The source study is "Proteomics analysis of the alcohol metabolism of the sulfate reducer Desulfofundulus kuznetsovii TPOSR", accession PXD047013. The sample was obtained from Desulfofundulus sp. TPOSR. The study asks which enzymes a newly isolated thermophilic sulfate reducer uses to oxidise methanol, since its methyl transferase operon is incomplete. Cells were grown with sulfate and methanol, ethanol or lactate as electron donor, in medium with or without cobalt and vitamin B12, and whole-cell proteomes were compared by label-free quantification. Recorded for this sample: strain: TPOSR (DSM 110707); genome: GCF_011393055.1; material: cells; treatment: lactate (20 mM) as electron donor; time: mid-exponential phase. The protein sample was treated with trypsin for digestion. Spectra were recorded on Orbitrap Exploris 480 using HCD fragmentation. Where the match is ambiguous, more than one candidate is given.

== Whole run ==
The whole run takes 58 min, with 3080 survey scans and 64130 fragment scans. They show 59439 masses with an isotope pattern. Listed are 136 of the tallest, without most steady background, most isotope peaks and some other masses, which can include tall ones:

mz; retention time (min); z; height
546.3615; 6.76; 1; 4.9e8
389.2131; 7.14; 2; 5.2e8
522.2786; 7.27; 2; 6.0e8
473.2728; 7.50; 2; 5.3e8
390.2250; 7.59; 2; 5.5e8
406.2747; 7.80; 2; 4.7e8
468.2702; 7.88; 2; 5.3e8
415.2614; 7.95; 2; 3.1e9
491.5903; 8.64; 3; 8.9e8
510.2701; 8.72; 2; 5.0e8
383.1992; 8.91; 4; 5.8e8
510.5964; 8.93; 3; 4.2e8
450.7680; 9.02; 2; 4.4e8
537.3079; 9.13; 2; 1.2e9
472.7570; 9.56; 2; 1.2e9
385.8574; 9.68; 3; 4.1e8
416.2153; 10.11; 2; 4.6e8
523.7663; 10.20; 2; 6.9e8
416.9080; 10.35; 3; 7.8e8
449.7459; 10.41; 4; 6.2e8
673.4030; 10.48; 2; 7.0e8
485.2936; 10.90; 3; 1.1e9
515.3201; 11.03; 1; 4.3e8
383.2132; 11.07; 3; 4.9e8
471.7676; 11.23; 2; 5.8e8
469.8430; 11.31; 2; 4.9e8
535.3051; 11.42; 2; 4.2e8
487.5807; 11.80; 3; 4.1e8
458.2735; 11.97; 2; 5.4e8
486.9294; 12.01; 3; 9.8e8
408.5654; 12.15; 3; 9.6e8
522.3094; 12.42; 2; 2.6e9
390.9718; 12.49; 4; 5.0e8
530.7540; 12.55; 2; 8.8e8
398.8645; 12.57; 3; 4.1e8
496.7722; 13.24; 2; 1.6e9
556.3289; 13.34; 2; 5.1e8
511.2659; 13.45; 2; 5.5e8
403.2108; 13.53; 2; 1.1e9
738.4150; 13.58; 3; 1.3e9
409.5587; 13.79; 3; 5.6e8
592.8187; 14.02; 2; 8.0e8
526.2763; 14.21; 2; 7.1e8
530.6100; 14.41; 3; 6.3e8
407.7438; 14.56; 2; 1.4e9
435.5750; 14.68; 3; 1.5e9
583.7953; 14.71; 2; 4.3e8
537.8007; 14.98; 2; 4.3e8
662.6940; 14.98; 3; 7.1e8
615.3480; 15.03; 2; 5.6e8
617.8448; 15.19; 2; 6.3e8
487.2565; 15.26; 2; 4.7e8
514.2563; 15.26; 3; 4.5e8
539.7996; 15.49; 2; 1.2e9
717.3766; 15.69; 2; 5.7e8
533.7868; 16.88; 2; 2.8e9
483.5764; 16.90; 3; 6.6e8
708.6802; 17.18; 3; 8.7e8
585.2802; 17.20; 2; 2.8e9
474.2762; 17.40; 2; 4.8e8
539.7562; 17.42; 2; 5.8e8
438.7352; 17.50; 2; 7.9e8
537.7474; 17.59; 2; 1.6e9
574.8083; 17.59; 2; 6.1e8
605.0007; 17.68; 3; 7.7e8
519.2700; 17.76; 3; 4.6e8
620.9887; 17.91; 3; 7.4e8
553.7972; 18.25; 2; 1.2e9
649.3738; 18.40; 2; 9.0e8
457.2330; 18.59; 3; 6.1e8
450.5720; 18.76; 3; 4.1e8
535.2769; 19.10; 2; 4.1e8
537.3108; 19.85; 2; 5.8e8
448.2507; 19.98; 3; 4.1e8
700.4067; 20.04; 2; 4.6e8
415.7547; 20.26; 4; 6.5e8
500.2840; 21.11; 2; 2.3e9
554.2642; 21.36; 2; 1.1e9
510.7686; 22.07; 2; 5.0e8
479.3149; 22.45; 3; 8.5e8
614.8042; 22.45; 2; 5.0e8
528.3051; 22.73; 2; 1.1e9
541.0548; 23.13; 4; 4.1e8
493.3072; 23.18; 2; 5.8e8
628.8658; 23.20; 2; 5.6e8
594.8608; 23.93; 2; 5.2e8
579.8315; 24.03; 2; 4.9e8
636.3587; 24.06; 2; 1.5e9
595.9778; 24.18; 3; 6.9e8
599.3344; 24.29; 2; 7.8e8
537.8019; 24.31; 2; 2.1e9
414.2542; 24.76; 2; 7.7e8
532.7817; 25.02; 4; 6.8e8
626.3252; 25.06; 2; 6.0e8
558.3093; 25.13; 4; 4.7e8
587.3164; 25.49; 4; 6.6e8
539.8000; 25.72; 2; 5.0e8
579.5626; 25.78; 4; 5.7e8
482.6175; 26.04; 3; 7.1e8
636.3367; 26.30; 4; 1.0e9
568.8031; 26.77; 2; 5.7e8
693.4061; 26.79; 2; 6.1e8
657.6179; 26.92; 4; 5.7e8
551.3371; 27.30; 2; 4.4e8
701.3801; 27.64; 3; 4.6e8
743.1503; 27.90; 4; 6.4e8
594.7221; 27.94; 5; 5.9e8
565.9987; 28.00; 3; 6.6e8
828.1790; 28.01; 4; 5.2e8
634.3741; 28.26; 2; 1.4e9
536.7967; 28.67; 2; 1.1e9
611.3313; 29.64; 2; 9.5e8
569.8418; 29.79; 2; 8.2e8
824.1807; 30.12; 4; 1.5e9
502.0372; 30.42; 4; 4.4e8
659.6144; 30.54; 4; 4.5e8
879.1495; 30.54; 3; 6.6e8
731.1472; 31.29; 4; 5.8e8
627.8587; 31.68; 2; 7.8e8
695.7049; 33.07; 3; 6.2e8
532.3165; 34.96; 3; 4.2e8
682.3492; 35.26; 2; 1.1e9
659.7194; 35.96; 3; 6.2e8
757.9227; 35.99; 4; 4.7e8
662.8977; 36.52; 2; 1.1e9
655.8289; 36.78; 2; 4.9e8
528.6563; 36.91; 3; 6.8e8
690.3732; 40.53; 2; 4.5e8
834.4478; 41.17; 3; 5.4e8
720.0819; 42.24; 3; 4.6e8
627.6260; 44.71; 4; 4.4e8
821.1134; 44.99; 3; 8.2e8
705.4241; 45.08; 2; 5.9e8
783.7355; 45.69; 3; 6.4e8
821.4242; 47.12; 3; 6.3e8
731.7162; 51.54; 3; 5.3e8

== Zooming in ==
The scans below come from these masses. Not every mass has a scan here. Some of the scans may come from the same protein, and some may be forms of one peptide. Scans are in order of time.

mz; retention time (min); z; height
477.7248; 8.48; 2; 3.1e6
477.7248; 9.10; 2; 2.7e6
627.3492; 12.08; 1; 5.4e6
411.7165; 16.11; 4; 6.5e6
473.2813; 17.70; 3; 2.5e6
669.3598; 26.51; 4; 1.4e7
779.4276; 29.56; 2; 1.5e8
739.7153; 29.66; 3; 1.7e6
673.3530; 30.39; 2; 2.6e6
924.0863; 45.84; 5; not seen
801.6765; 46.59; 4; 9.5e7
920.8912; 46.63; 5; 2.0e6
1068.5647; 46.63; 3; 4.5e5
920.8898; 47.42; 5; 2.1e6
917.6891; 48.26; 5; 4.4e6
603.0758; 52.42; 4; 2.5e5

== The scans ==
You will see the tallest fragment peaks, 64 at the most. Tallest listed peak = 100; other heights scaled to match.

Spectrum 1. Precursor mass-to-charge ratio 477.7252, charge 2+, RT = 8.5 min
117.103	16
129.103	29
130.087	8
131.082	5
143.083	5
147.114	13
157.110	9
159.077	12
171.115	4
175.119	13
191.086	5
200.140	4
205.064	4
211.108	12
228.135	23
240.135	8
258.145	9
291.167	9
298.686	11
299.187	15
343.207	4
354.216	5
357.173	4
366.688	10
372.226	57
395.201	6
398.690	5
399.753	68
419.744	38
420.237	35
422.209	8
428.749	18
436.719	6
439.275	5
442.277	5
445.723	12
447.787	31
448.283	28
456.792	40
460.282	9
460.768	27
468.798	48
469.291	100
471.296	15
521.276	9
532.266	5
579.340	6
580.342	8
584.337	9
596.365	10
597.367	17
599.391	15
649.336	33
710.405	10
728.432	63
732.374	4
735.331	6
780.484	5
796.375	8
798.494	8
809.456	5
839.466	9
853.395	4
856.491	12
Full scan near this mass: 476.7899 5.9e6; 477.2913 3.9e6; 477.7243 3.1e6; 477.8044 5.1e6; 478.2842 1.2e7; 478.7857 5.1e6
Best match: TGM[+15.9949]GAVMGSK (high, 90%)
Protein: Aldehyde:ferredoxin oxidoreductase (SAMN02745219_03245, A0A1M6LUT6, Desulfofundulus thermosubterraneus)
Peak annotations: {"129.103": "y1-H2O", "130.087": "y1-NH3", "131.082": "a2", "147.114": "y1", "159.077": "b2", "291.167": "y3", "366.688": "y8-CH4SO^2", "398.690": "y8^2", "422.209": "y4", "445.723": "prec-CH4SO^2", "521.276": "y5", "649.336": "y7", "732.374": "y8-CH4SO", "796.375": "y8", "853.395": "y9"}

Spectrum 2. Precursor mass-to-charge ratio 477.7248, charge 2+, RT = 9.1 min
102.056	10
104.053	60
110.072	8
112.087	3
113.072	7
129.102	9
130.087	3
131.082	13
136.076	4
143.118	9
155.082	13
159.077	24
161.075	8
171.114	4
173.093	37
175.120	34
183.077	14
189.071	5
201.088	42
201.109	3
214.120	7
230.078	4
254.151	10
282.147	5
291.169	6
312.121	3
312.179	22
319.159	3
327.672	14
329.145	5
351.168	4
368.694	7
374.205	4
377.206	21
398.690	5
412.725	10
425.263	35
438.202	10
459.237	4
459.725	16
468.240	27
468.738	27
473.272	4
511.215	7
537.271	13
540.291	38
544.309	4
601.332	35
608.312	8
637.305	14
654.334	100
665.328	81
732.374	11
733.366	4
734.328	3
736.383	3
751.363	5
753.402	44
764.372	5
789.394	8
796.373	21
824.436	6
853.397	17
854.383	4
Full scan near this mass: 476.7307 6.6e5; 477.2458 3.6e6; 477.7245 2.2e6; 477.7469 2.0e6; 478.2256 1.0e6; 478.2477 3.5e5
Same precursor as scan 1. A modification may sit on another residue here, which would move the fragments between the two sites. Shared peaks include scan 1's b2, y3, y8, y8^2 and y9.
Best match: TGMGAVM[+15.9949]GSK (very high, 99%)
Protein: Aldehyde:ferredoxin oxidoreductase (SAMN02745219_03245, A0A1M6LUT6, Desulfofundulus thermosubterraneus)
Peak annotations: {"104.053": "immonium M", "129.102": "y1-H2O", "130.087": "y1-NH3", "131.082": "a2", "159.077": "b2", "291.169": "y3", "374.205": "y4-CH4SO", "398.690": "y8^2", "438.202": "y4", "473.272": "y5-CH4SO", "537.271": "y5", "544.309": "y6-CH4SO", "601.332": "y7-CH4SO", "608.312": "y6", "665.328": "y7", "732.374": "y8-CH4SO", "789.394": "y9-CH4SO", "796.373": "y8", "853.397": "y9"}
Further peaks fit a co-eluting peptide: EAVNDLHR, charge 2, m/z 477.24; its peaks: y1 175.120, b2 201.088, y2 312.179, y3 425.263, y4 540.291, y5 654.334, y6 753.402, y7 824.436

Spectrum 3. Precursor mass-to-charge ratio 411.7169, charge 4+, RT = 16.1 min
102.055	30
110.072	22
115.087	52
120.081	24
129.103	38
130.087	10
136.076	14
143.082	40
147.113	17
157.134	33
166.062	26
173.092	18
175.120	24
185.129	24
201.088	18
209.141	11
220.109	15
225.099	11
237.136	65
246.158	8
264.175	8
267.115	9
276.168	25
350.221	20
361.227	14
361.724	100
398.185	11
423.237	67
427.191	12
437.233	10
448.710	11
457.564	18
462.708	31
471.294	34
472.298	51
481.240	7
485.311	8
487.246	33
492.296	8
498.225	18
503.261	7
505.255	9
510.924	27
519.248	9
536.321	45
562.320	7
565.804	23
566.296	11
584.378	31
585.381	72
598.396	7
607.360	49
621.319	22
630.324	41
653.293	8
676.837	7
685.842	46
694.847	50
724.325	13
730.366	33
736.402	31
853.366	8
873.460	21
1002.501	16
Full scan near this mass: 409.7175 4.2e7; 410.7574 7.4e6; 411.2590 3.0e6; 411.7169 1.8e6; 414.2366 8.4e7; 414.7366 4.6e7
Best match: LAAEEKEHEAIFTR (very high, 99%)
Protein: Rubrerythrin (GFC01_13280, A0A6N7IT31, Desulfofundulus thermobenzoicus)
Peak annotations: {"102.055": "immonium E", "110.072": "immonium H", "115.087": "int AA-CO", "120.081": "immonium F", "143.082": "int AA", "157.134": "a2", "173.092": "int AE-CO", "175.120": "y1", "185.129": "b2", "201.088": "int AE", "276.168": "y2", "423.237": "y3", "437.233": "y7^2", "487.246": "y12^3", "510.924": "y13^3", "519.248": "b9^2", "536.321": "y4", "565.804": "y9^2", "607.360": "y5", "621.319": "y10-H2O^2", "630.324": "y10^2", "685.842": "y11-H2O^2", "694.847": "y11^2", "730.366": "y12^2", "736.402": "y6", "873.460": "y7", "1002.501": "y8"}

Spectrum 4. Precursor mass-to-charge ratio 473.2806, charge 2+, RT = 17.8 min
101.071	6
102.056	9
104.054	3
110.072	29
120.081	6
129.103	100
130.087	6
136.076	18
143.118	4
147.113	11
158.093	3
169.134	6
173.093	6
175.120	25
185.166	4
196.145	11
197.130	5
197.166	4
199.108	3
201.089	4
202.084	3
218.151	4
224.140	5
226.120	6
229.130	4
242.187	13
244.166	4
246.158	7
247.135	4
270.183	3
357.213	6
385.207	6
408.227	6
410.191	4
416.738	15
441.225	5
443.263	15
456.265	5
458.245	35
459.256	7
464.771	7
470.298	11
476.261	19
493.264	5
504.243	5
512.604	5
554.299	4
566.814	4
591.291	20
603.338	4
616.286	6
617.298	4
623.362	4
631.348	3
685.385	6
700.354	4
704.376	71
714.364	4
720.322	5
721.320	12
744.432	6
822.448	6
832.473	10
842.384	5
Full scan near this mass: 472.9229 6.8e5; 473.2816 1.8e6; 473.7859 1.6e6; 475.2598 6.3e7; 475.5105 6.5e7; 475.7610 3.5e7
Best match: unassigned

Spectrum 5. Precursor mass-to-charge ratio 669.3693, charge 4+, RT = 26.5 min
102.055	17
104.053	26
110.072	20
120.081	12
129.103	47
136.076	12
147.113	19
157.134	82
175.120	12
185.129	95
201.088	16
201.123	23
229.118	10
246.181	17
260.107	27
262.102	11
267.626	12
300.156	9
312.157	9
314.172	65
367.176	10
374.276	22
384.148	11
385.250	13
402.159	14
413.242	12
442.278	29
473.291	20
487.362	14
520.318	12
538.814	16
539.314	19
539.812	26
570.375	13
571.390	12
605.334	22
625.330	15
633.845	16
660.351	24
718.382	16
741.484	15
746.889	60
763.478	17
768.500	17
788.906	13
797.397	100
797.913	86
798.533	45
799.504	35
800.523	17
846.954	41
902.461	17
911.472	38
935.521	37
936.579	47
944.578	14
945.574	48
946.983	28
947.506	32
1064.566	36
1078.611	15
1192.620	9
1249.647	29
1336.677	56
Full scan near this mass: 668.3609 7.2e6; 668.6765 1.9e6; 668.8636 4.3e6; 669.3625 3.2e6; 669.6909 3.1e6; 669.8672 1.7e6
Best match: HASTHAAGVVITREPLTHYLPLYK (low, 60%); alternatively something else (low, 40%)
Protein: DNA polymerase III subunit alpha (GFC01_07040, A0A6N7IPQ9, Desulfofundulus thermobenzoicus), if the peptide is right
Peak annotations: {"102.055": "immonium E", "110.072": "immonium H", "129.103": "y1-H2O", "136.076": "immonium Y", "147.113": "y1", "267.626": "b5^2", "367.176": "b8^2", "520.318": "y4"}

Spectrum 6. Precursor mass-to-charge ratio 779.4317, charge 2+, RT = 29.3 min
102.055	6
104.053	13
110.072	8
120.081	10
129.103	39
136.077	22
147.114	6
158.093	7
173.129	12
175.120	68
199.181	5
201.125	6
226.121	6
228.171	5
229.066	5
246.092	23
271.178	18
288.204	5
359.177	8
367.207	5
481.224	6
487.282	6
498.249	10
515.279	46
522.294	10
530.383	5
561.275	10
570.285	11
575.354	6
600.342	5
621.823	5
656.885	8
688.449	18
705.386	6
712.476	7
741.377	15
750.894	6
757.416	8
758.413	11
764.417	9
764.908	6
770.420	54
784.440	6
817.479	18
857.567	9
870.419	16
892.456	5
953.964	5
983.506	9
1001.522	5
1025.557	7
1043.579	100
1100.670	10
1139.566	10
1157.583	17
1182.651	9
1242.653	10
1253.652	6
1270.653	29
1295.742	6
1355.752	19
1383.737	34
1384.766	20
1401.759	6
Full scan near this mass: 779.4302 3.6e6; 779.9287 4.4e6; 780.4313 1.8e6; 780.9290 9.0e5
Best match: MNLRPEEISSIIR (very high, 99%)
Protein: ATP synthase subunit alpha (atpA, A0A6N7IV09, Desulfofundulus thermobenzoicus)
Peak annotations: {"102.055": "immonium E", "104.053": "immonium M", "158.093": "y1-NH3", "173.129": "int IS-CO", "175.120": "y1", "201.125": "int IS", "229.066": "b2-NH3", "246.092": "b2", "271.178": "y2-NH3", "288.204": "y2", "359.177": "b3", "487.282": "a4", "498.249": "b4-NH3", "515.279": "b4", "522.294": "y9^2", "570.285": "b10-H2O^2", "575.354": "y5", "600.342": "y10^2", "656.885": "y11^2", "741.377": "b6", "770.420": "prec-H2O^2", "817.479": "y7", "870.419": "b7", "983.506": "b8", "1043.579": "y9", "1139.566": "b10-H2O", "1182.651": "y10-NH3", "1242.653": "a11", "1270.653": "b11", "1295.742": "y11-NH3", "1355.752": "a12", "1383.737": "b12"}

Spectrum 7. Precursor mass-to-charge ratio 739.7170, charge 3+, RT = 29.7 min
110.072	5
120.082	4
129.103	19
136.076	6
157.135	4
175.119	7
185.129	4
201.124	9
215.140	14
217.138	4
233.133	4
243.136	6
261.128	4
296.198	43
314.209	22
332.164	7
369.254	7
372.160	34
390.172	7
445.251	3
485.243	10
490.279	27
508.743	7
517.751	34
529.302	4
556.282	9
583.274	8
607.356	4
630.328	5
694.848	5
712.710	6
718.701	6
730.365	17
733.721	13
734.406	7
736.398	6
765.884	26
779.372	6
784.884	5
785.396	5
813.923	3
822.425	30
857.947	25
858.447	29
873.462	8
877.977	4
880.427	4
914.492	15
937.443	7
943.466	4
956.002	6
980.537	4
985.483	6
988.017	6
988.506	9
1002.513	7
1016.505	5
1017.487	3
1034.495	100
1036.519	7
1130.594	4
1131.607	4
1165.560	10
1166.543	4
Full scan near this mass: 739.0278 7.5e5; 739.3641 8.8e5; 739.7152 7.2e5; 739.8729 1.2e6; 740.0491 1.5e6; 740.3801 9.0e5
Relative to scan 3, this peptide measures about 573.29 Da heavier. The peaks in common include that scan's y1, y5, y6, y7, y8, y10^2, y11^2 and y12^2.
Best match: EIMLSLAAEEKEHEAIFTR (very high, 99%)
Protein: Rubrerythrin (GFC01_13280, A0A6N7IT31, Desulfofundulus thermobenzoicus)
Peak annotations: {"110.072": "immonium H", "120.082": "immonium F", "175.119": "y1", "215.140": "a2", "243.136": "b2", "296.198": "int LSL-H2O", "314.209": "int LSL", "332.164": "int MLS", "445.251": "int IMLS", "556.282": "b5-H2O", "607.356": "y5", "630.328": "y10^2", "694.848": "y11^2", "730.365": "y12^2", "733.721": "prec-H2O^3", "736.398": "y6", "765.884": "y13^2", "813.923": "y14-NH3^2", "822.425": "y14^2", "873.462": "y7", "985.483": "y8-NH3", "988.017": "y17^2", "1002.513": "y8", "1130.594": "y9", "1131.607": "y9 iso1"}

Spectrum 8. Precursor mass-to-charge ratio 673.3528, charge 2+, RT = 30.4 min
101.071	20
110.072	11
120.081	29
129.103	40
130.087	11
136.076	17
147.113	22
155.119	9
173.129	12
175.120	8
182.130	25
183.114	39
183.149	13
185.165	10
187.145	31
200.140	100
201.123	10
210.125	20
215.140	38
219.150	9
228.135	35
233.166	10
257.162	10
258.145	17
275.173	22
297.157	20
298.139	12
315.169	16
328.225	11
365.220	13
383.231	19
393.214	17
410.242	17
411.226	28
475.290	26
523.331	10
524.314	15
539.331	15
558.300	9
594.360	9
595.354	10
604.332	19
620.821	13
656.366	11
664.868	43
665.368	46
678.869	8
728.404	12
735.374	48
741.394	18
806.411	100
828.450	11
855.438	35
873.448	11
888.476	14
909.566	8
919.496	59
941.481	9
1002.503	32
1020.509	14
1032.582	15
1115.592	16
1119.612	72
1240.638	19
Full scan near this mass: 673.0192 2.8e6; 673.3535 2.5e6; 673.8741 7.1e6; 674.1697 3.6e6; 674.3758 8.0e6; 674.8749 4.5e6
Best match: [-17.0265]-QVSLLAM[+15.9949]ESIQK (high, 90%)
Protein: MOSC domain-containing protein (SAMN02745219_00097, A0A1M6ACL8, Desulfofundulus thermosubterraneus)
Peak annotations: {"101.071": "immonium Q", "129.103": "y1-H2O", "130.087": "y1-NH3", "147.113": "y1", "183.114": "a2", "257.162": "y2-H2O", "258.145": "y2-NH3", "275.173": "y2", "298.139": "b3", "383.231": "a4", "393.214": "b4-H2O", "411.226": "b4", "475.290": "y4", "524.314": "b5", "595.354": "b6", "604.332": "y5"}

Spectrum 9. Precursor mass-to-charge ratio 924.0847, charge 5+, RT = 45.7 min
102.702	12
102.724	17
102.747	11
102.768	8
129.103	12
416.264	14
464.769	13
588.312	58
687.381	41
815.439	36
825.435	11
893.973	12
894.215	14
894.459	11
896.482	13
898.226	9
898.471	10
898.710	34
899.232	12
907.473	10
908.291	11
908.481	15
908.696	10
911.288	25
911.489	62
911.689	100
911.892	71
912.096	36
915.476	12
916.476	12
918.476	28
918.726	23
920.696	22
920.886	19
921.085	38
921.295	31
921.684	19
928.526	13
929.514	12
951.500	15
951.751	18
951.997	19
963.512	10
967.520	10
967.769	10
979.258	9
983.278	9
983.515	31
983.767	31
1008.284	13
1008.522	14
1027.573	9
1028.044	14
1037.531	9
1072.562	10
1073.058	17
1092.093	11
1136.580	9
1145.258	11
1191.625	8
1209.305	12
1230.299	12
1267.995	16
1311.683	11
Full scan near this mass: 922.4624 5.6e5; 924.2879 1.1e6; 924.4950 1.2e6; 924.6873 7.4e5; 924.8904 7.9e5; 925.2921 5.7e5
Best match: M[+15.9949]NLRPEEISSIIRQQIEKYQAQIEM[+15.9949]RDVGTVIQVGDGIAR (low, 60%); alternatively something else (low, 40%)
Protein: ATP synthase subunit alpha (atpA, A0A6N7IV09, Desulfofundulus thermobenzoicus), if the peptide is right
Peak annotations: {"416.264": "y4", "464.769": "y9^2", "588.312": "y6", "687.381": "y7", "815.439": "y8", "907.473": "y17-H2O^2", "911.288": "prec-CH4SO^5", "911.489": "y9-NH3", "916.476": "y17^2", "920.696": "prec-NH3^5", "928.526": "y9", "1028.044": "y19-H2O^2", "1072.562": "y20^2", "1073.058": "y20^2 iso1", "1136.580": "y21^2", "1230.299": "b31^3", "1267.995": "b32^3"}

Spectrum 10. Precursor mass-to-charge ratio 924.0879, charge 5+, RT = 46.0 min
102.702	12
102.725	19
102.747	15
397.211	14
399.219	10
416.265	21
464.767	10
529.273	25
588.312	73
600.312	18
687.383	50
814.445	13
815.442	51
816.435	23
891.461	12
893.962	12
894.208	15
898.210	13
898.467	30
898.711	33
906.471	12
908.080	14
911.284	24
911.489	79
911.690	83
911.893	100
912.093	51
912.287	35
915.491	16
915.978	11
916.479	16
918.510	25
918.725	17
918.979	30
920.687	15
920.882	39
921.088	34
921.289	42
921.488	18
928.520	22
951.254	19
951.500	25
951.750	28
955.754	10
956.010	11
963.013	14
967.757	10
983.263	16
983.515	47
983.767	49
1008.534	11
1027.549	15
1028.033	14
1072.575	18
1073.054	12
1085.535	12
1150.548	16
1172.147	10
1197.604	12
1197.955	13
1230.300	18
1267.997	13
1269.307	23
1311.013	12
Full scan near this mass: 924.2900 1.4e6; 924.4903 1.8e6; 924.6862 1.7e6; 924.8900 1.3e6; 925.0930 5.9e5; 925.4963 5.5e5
Best match: M[+15.9949]NLRPEEISSIIRQQIEKYQAQIEM[+15.9949]RDVGTVIQVGDGIAR (high, 90%)
Protein: ATP synthase subunit alpha (atpA, A0A6N7IV09, Desulfofundulus thermobenzoicus)
Peak annotations: {"399.219": "y8-H2O^2", "416.265": "y4", "464.767": "y9^2", "588.312": "y6", "687.383": "y7", "815.442": "y8", "891.461": "b22^3", "906.471": "b15^2", "911.284": "prec-CH4SO^5", "911.489": "y9-NH3", "916.479": "y17^2", "920.687": "prec-NH3^5", "920.882": "prec-NH3^5 iso1", "921.088": "prec-NH3^5 iso2", "921.289": "prec-NH3^5 iso3", "928.520": "y9", "963.013": "b16^2", "1027.549": "b17^2", "1028.033": "y19-H2O^2", "1072.575": "y20^2", "1230.300": "b31^3", "1267.997": "b32^3"}

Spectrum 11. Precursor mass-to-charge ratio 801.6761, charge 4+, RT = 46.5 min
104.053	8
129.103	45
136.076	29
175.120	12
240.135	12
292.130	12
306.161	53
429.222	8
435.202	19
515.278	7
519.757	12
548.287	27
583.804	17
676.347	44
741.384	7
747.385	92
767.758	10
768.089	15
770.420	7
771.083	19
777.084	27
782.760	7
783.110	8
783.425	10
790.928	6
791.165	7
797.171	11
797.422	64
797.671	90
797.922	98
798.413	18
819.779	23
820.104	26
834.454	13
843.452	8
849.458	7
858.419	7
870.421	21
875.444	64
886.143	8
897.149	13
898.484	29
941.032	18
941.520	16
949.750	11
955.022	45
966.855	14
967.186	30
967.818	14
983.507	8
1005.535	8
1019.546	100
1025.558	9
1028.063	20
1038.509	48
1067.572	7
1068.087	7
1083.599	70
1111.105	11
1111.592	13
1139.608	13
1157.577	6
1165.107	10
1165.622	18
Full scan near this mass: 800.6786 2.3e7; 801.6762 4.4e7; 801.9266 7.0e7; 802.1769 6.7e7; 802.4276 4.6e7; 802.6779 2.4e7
Compared with scan 6, this peptide measures about 1645.83 Da heavier. Shared peaks include that scan's b4, b6, b7, b8 and y1.
Best match: MNLRPEEISSIIRQQIEKYQAQIEMR (very high, 99%)
Protein: ATP synthase subunit alpha (atpA, A0A6N7IV09, Desulfofundulus thermobenzoicus)
Peak annotations: {"104.053": "immonium M", "136.076": "immonium Y", "175.120": "y1", "292.130": "int YQ", "306.161": "y2", "429.222": "y7-H2O^2", "435.202": "y3", "515.278": "b4", "519.757": "y8^2", "548.287": "y4", "583.804": "y9^2", "676.347": "y5", "741.384": "b6", "747.385": "y6", "770.420": "b13^2", "777.084": "b19^3", "797.171": "prec-H2O^4", "797.422": "prec-NH3^4", "797.671": "prec-NH3^4 iso1", "797.922": "prec-NH3^4 iso2", "819.779": "b20^3", "834.454": "b14^2", "843.452": "b21^3", "858.419": "y7-NH3", "870.421": "b7", "875.444": "y7", "886.143": "b22^3", "897.149": "y22^3", "898.484": "b15^2", "955.022": "b16^2", "966.855": "b24^3", "967.186": "b24^3 iso1", "983.507": "b8", "1019.546": "b17^2", "1038.509": "y8", "1067.572": "y17^2", "1083.599": "b18^2", "1111.105": "y18^2", "1157.577": "b10", "1165.107": "b19^2"}

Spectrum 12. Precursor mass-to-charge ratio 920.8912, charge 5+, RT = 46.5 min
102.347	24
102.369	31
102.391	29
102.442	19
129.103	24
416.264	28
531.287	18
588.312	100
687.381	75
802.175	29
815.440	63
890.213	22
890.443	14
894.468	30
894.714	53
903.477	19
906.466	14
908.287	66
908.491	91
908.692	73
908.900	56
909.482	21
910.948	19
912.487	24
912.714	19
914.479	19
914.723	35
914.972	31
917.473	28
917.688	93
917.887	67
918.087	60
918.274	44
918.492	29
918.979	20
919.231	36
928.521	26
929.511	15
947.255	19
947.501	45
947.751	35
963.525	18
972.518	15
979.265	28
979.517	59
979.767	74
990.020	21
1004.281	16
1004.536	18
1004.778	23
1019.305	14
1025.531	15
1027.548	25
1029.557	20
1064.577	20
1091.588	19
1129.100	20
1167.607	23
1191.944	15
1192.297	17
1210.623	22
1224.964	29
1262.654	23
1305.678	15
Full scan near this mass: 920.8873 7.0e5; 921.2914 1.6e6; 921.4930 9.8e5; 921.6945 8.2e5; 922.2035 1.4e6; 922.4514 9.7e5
Compared with scan 10, this peptide measures about 15.98 Da lighter. The peaks in common include that scan's b15^2, b17^2, y4, y6, y7, y8 and y9. Shifted by that mass, divided by the ion's charge: scan 10's b31^3 to 1224.964, b32^3 to 1262.654, y17^2 to 908.491, y20^2 to 1064.577.
Best match: M[+15.9949]NLRPEEISSIIRQQIEKYQAQIEMRDVGTVIQVGDGIAR (high, 90%)
Protein: ATP synthase subunit alpha (atpA, A0A6N7IV09, Desulfofundulus thermobenzoicus)
Peak annotations: {"416.264": "y4", "531.287": "y5", "588.312": "y6", "687.381": "y7", "815.440": "y8", "906.466": "b15^2", "908.491": "y17^2", "917.473": "prec-NH3^5", "928.521": "y9", "1027.548": "b17^2", "1064.577": "y20^2", "1091.588": "b18^2", "1191.944": "b30^3", "1224.964": "b31^3", "1262.654": "b32^3"}

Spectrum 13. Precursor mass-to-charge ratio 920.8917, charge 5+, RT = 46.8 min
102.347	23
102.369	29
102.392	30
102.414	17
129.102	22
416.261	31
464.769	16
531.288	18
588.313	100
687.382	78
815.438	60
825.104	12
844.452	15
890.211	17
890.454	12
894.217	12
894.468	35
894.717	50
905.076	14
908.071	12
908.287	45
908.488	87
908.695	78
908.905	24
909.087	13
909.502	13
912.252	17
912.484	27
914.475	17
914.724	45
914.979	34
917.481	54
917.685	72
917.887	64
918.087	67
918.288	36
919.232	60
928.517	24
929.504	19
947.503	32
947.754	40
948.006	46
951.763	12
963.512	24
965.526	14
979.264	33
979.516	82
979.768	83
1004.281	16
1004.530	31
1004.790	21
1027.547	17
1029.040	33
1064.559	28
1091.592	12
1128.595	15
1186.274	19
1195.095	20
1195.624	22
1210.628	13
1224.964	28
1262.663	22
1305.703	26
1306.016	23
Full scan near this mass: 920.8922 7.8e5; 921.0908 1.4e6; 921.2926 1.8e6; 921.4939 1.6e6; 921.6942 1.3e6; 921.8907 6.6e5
The same precursor as scan 12 and at about the same time. The peaks in common include scan 12's y4, y5, y6, y7, y8, y9, y17^2 and y20^2.
Best match: M[+15.9949]NLRPEEISSIIRQQIEKYQAQIEMRDVGTVIQVGDGIAR (high, 90%)
Protein: ATP synthase subunit alpha (atpA, A0A6N7IV09, Desulfofundulus thermobenzoicus)
Peak annotations: {"416.261": "y4", "464.769": "y9^2", "531.288": "y5", "588.313": "y6", "687.382": "y7", "815.438": "y8", "825.104": "b20^3", "908.488": "y17^2", "917.481": "prec-NH3^5", "917.685": "prec-NH3^5 iso1", "917.887": "prec-NH3^5 iso2", "918.087": "prec-NH3^5 iso3", "928.517": "y9", "1027.547": "b17^2", "1029.040": "y19^2", "1064.559": "y20^2", "1091.592": "b18^2", "1128.595": "y21^2", "1224.964": "b31^3", "1262.663": "b32^3"}

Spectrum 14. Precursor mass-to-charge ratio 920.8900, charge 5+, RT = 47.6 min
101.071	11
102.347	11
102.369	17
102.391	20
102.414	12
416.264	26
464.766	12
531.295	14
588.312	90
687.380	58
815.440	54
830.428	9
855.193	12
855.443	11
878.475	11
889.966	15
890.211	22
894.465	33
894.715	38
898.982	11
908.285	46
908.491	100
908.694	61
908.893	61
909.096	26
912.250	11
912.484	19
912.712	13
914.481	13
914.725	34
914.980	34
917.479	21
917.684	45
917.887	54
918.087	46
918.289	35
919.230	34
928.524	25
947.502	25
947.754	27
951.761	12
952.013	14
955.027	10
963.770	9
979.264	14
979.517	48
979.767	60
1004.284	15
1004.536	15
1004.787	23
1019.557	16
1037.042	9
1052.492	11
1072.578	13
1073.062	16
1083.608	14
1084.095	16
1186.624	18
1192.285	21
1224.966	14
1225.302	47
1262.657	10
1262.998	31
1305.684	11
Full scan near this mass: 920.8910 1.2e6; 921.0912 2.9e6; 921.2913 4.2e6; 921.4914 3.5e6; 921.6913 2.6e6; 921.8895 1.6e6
The same precursor as scan 12. A modification may sit on another residue here, which would move the fragments between the two sites. Recurring here: scan 12's b31^3, b32^3, y4, y5, y6, y7, y8 and y9.
Best match: MNLRPEEISSIIRQQIEKYQAQIEM[+15.9949]RDVGTVIQVGDGIAR (high, 85%); alternatively M[+15.9949]NLRPEEISSIIRQQIEKYQAQIEMRDVGTVIQVGDGIAR (very low, 5%)
These differ only in where the modification sits.
Protein: ATP synthase subunit alpha (atpA, A0A6N7IV09, Desulfofundulus thermobenzoicus)
Peak annotations for the first candidate: {"101.071": "immonium Q", "416.264": "y4", "464.766": "y9^2", "531.295": "y5", "588.312": "y6", "687.380": "y7", "815.440": "y8", "889.966": "b15-NH3^2", "917.479": "prec-NH3^5", "917.684": "prec-NH3^5 iso1", "917.887": "prec-NH3^5 iso2", "918.087": "prec-NH3^5 iso3", "928.524": "y9", "955.027": "b16^2", "1019.557": "b17^2", "1037.042": "y19^2", "1072.578": "y20^2", "1083.608": "b18^2", "1224.966": "b31^3", "1225.302": "b31^3 iso1", "1262.657": "b32^3", "1262.998": "b32^3 iso1"}

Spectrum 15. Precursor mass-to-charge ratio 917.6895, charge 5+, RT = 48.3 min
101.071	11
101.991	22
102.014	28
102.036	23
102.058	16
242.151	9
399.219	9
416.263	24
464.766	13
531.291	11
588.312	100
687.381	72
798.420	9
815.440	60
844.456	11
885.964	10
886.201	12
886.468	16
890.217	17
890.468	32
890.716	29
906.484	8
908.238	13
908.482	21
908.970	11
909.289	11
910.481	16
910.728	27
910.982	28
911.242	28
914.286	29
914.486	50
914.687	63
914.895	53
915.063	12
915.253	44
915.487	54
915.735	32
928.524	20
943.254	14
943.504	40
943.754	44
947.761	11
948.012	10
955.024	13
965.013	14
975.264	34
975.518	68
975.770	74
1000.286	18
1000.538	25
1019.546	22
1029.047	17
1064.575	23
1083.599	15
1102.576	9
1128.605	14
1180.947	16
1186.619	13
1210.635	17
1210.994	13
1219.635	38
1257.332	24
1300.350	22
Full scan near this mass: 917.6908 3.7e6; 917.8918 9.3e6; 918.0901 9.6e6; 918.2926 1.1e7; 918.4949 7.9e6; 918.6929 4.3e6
Compared with scan 14, this peptide measures about 16.00 Da lighter. The peaks in common include that scan's b18^2, y4, y5, y6, y7, y8, y9 and y9^2. Moved by the same mass, divided by the ion's charge: that scan's b31^3 to 1219.635, b32^3 to 1257.332, y19^2 to 1029.047, y20^2 to 1064.575.
Best match: MNLRPEEISSIIRQQIEKYQAQIEMRDVGTVIQVGDGIAR (high, 90%)
Protein: ATP synthase subunit alpha (atpA, A0A6N7IV09, Desulfofundulus thermobenzoicus)
Peak annotations: {"101.071": "immonium Q", "242.151": "int GIA", "399.219": "y8-H2O^2", "416.263": "y4", "464.766": "y9^2", "531.291": "y5", "588.312": "y6", "687.381": "y7", "798.420": "y8-NH3", "815.440": "y8", "908.482": "y17^2", "914.286": "prec-NH3^5", "914.486": "prec-NH3^5 iso1", "914.687": "prec-NH3^5 iso2", "914.895": "prec-NH3^5 iso3", "928.524": "y9", "955.024": "b16^2", "965.013": "y18^2", "1019.546": "b17^2", "1029.047": "y19^2", "1064.575": "y20^2", "1083.599": "b18^2", "1128.605": "y21^2", "1186.619": "b30^3", "1219.635": "b31^3", "1257.332": "b32^3"}

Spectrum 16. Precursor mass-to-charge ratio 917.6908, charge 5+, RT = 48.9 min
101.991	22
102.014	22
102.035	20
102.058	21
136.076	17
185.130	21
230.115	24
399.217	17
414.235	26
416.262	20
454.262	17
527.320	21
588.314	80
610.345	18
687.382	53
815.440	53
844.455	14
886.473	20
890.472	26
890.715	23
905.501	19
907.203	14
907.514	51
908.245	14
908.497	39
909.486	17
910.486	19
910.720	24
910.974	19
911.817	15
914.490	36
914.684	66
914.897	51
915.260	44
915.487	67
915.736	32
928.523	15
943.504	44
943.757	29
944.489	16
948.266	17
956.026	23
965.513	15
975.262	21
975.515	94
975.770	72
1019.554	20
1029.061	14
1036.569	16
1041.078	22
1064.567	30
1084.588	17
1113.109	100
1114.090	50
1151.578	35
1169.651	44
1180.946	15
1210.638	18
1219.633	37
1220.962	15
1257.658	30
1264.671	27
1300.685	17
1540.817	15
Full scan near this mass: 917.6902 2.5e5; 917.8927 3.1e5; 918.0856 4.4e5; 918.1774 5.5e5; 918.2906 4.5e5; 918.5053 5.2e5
The same precursor as scan 15. Recurring here: scan 15's b31^3, y4, y6, y7, y8, y9, y19^2 and y20^2.
Best match: MNLRPEEISSIIRQQIEKYQAQIEMRDVGTVIQVGDGIAR (low, 60%); alternatively something else (low, 40%)
Protein: ATP synthase subunit alpha (atpA, A0A6N7IV09, Desulfofundulus thermobenzoicus), if the peptide is right
Peak annotations: {"136.076": "immonium Y", "399.217": "y8-H2O^2", "416.262": "y4", "588.314": "y6", "687.382": "y7", "815.440": "y8", "928.523": "y9", "1019.554": "b17^2", "1029.061": "y19^2", "1064.567": "y20^2", "1219.633": "b31^3", "1264.671": "b21^2"}
Further peaks fit a co-eluting peptide: LATQIGSGLTGVLYILDEPSIGLHQR, charge 3, m/z 917.84; its peaks: b2 185.130, b4 414.235, b5 527.320, y5 610.345, y8 907.514, y10 1151.578, y13 1540.817

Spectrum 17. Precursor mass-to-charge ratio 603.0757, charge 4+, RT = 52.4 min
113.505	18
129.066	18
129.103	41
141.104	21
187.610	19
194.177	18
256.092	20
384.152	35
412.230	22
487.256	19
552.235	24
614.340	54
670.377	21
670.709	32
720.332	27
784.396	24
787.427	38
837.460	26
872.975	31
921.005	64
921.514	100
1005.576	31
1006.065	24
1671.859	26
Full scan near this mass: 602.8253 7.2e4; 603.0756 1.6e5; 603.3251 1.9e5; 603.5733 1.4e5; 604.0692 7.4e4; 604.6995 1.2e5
Best match: no reliable match

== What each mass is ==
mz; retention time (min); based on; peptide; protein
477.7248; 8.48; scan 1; TGM[+15.9949]GAVMGSK; Aldehyde:ferredoxin oxidoreductase (A0A1M6LUT6)
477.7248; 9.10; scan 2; TGMGAVM[+15.9949]GSK; Aldehyde:ferredoxin oxidoreductase (A0A1M6LUT6)
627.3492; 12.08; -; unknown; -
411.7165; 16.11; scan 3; LAAEEKEHEAIFTR; Rubrerythrin (A0A6N7IT31)
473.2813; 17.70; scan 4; unknown; -
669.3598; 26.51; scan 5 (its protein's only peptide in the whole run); HASTHAAGVVITREPLTHYLPLYK (uncertain); DNA polymerase III subunit alpha (A0A6N7IPQ9), if the peptide is right (rests on one peptide)
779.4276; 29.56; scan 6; MNLRPEEISSIIR; atpA
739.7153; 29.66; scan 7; EIMLSLAAEEKEHEAIFTR; Rubrerythrin (A0A6N7IT31)
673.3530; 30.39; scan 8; [-17.0265]-QVSLLAM[+15.9949]ESIQK; MOSC domain-containing protein (A0A1M6ACL8)
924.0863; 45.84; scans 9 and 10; M[+15.9949]NLRPEEISSIIRQQIEKYQAQIEM[+15.9949]RDVGTVIQVGDGIAR; atpA
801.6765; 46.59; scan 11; MNLRPEEISSIIRQQIEKYQAQIEMR; atpA
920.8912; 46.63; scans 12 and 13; M[+15.9949]NLRPEEISSIIRQQIEKYQAQIEMRDVGTVIQVGDGIAR; atpA
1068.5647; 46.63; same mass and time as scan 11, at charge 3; MNLRPEEISSIIRQQIEKYQAQIEMR; atpA
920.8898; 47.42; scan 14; MNLRPEEISSIIRQQIEKYQAQIEM[+15.9949]RDVGTVIQVGDGIAR (site uncertain); atpA
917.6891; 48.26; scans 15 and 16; MNLRPEEISSIIRQQIEKYQAQIEMRDVGTVIQVGDGIAR; atpA
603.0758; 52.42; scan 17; unknown; -

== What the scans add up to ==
- Scans 3 and 7: 2 peptides of Rubrerythrin (GFC01_13280, A0A6N7IT31, Desulfofundulus thermobenzoicus). These scans cover residues 38-56 of its 159 residues.
- Scans 6, 10, 11, 12, 13, 14 and 15: 3 peptides of ATP synthase subunit alpha (atpA, A0A6N7IV09, Desulfofundulus thermobenzoicus). These scans cover residues 1-40 of its 511 residues. Scans 9 and 16 may belong here too.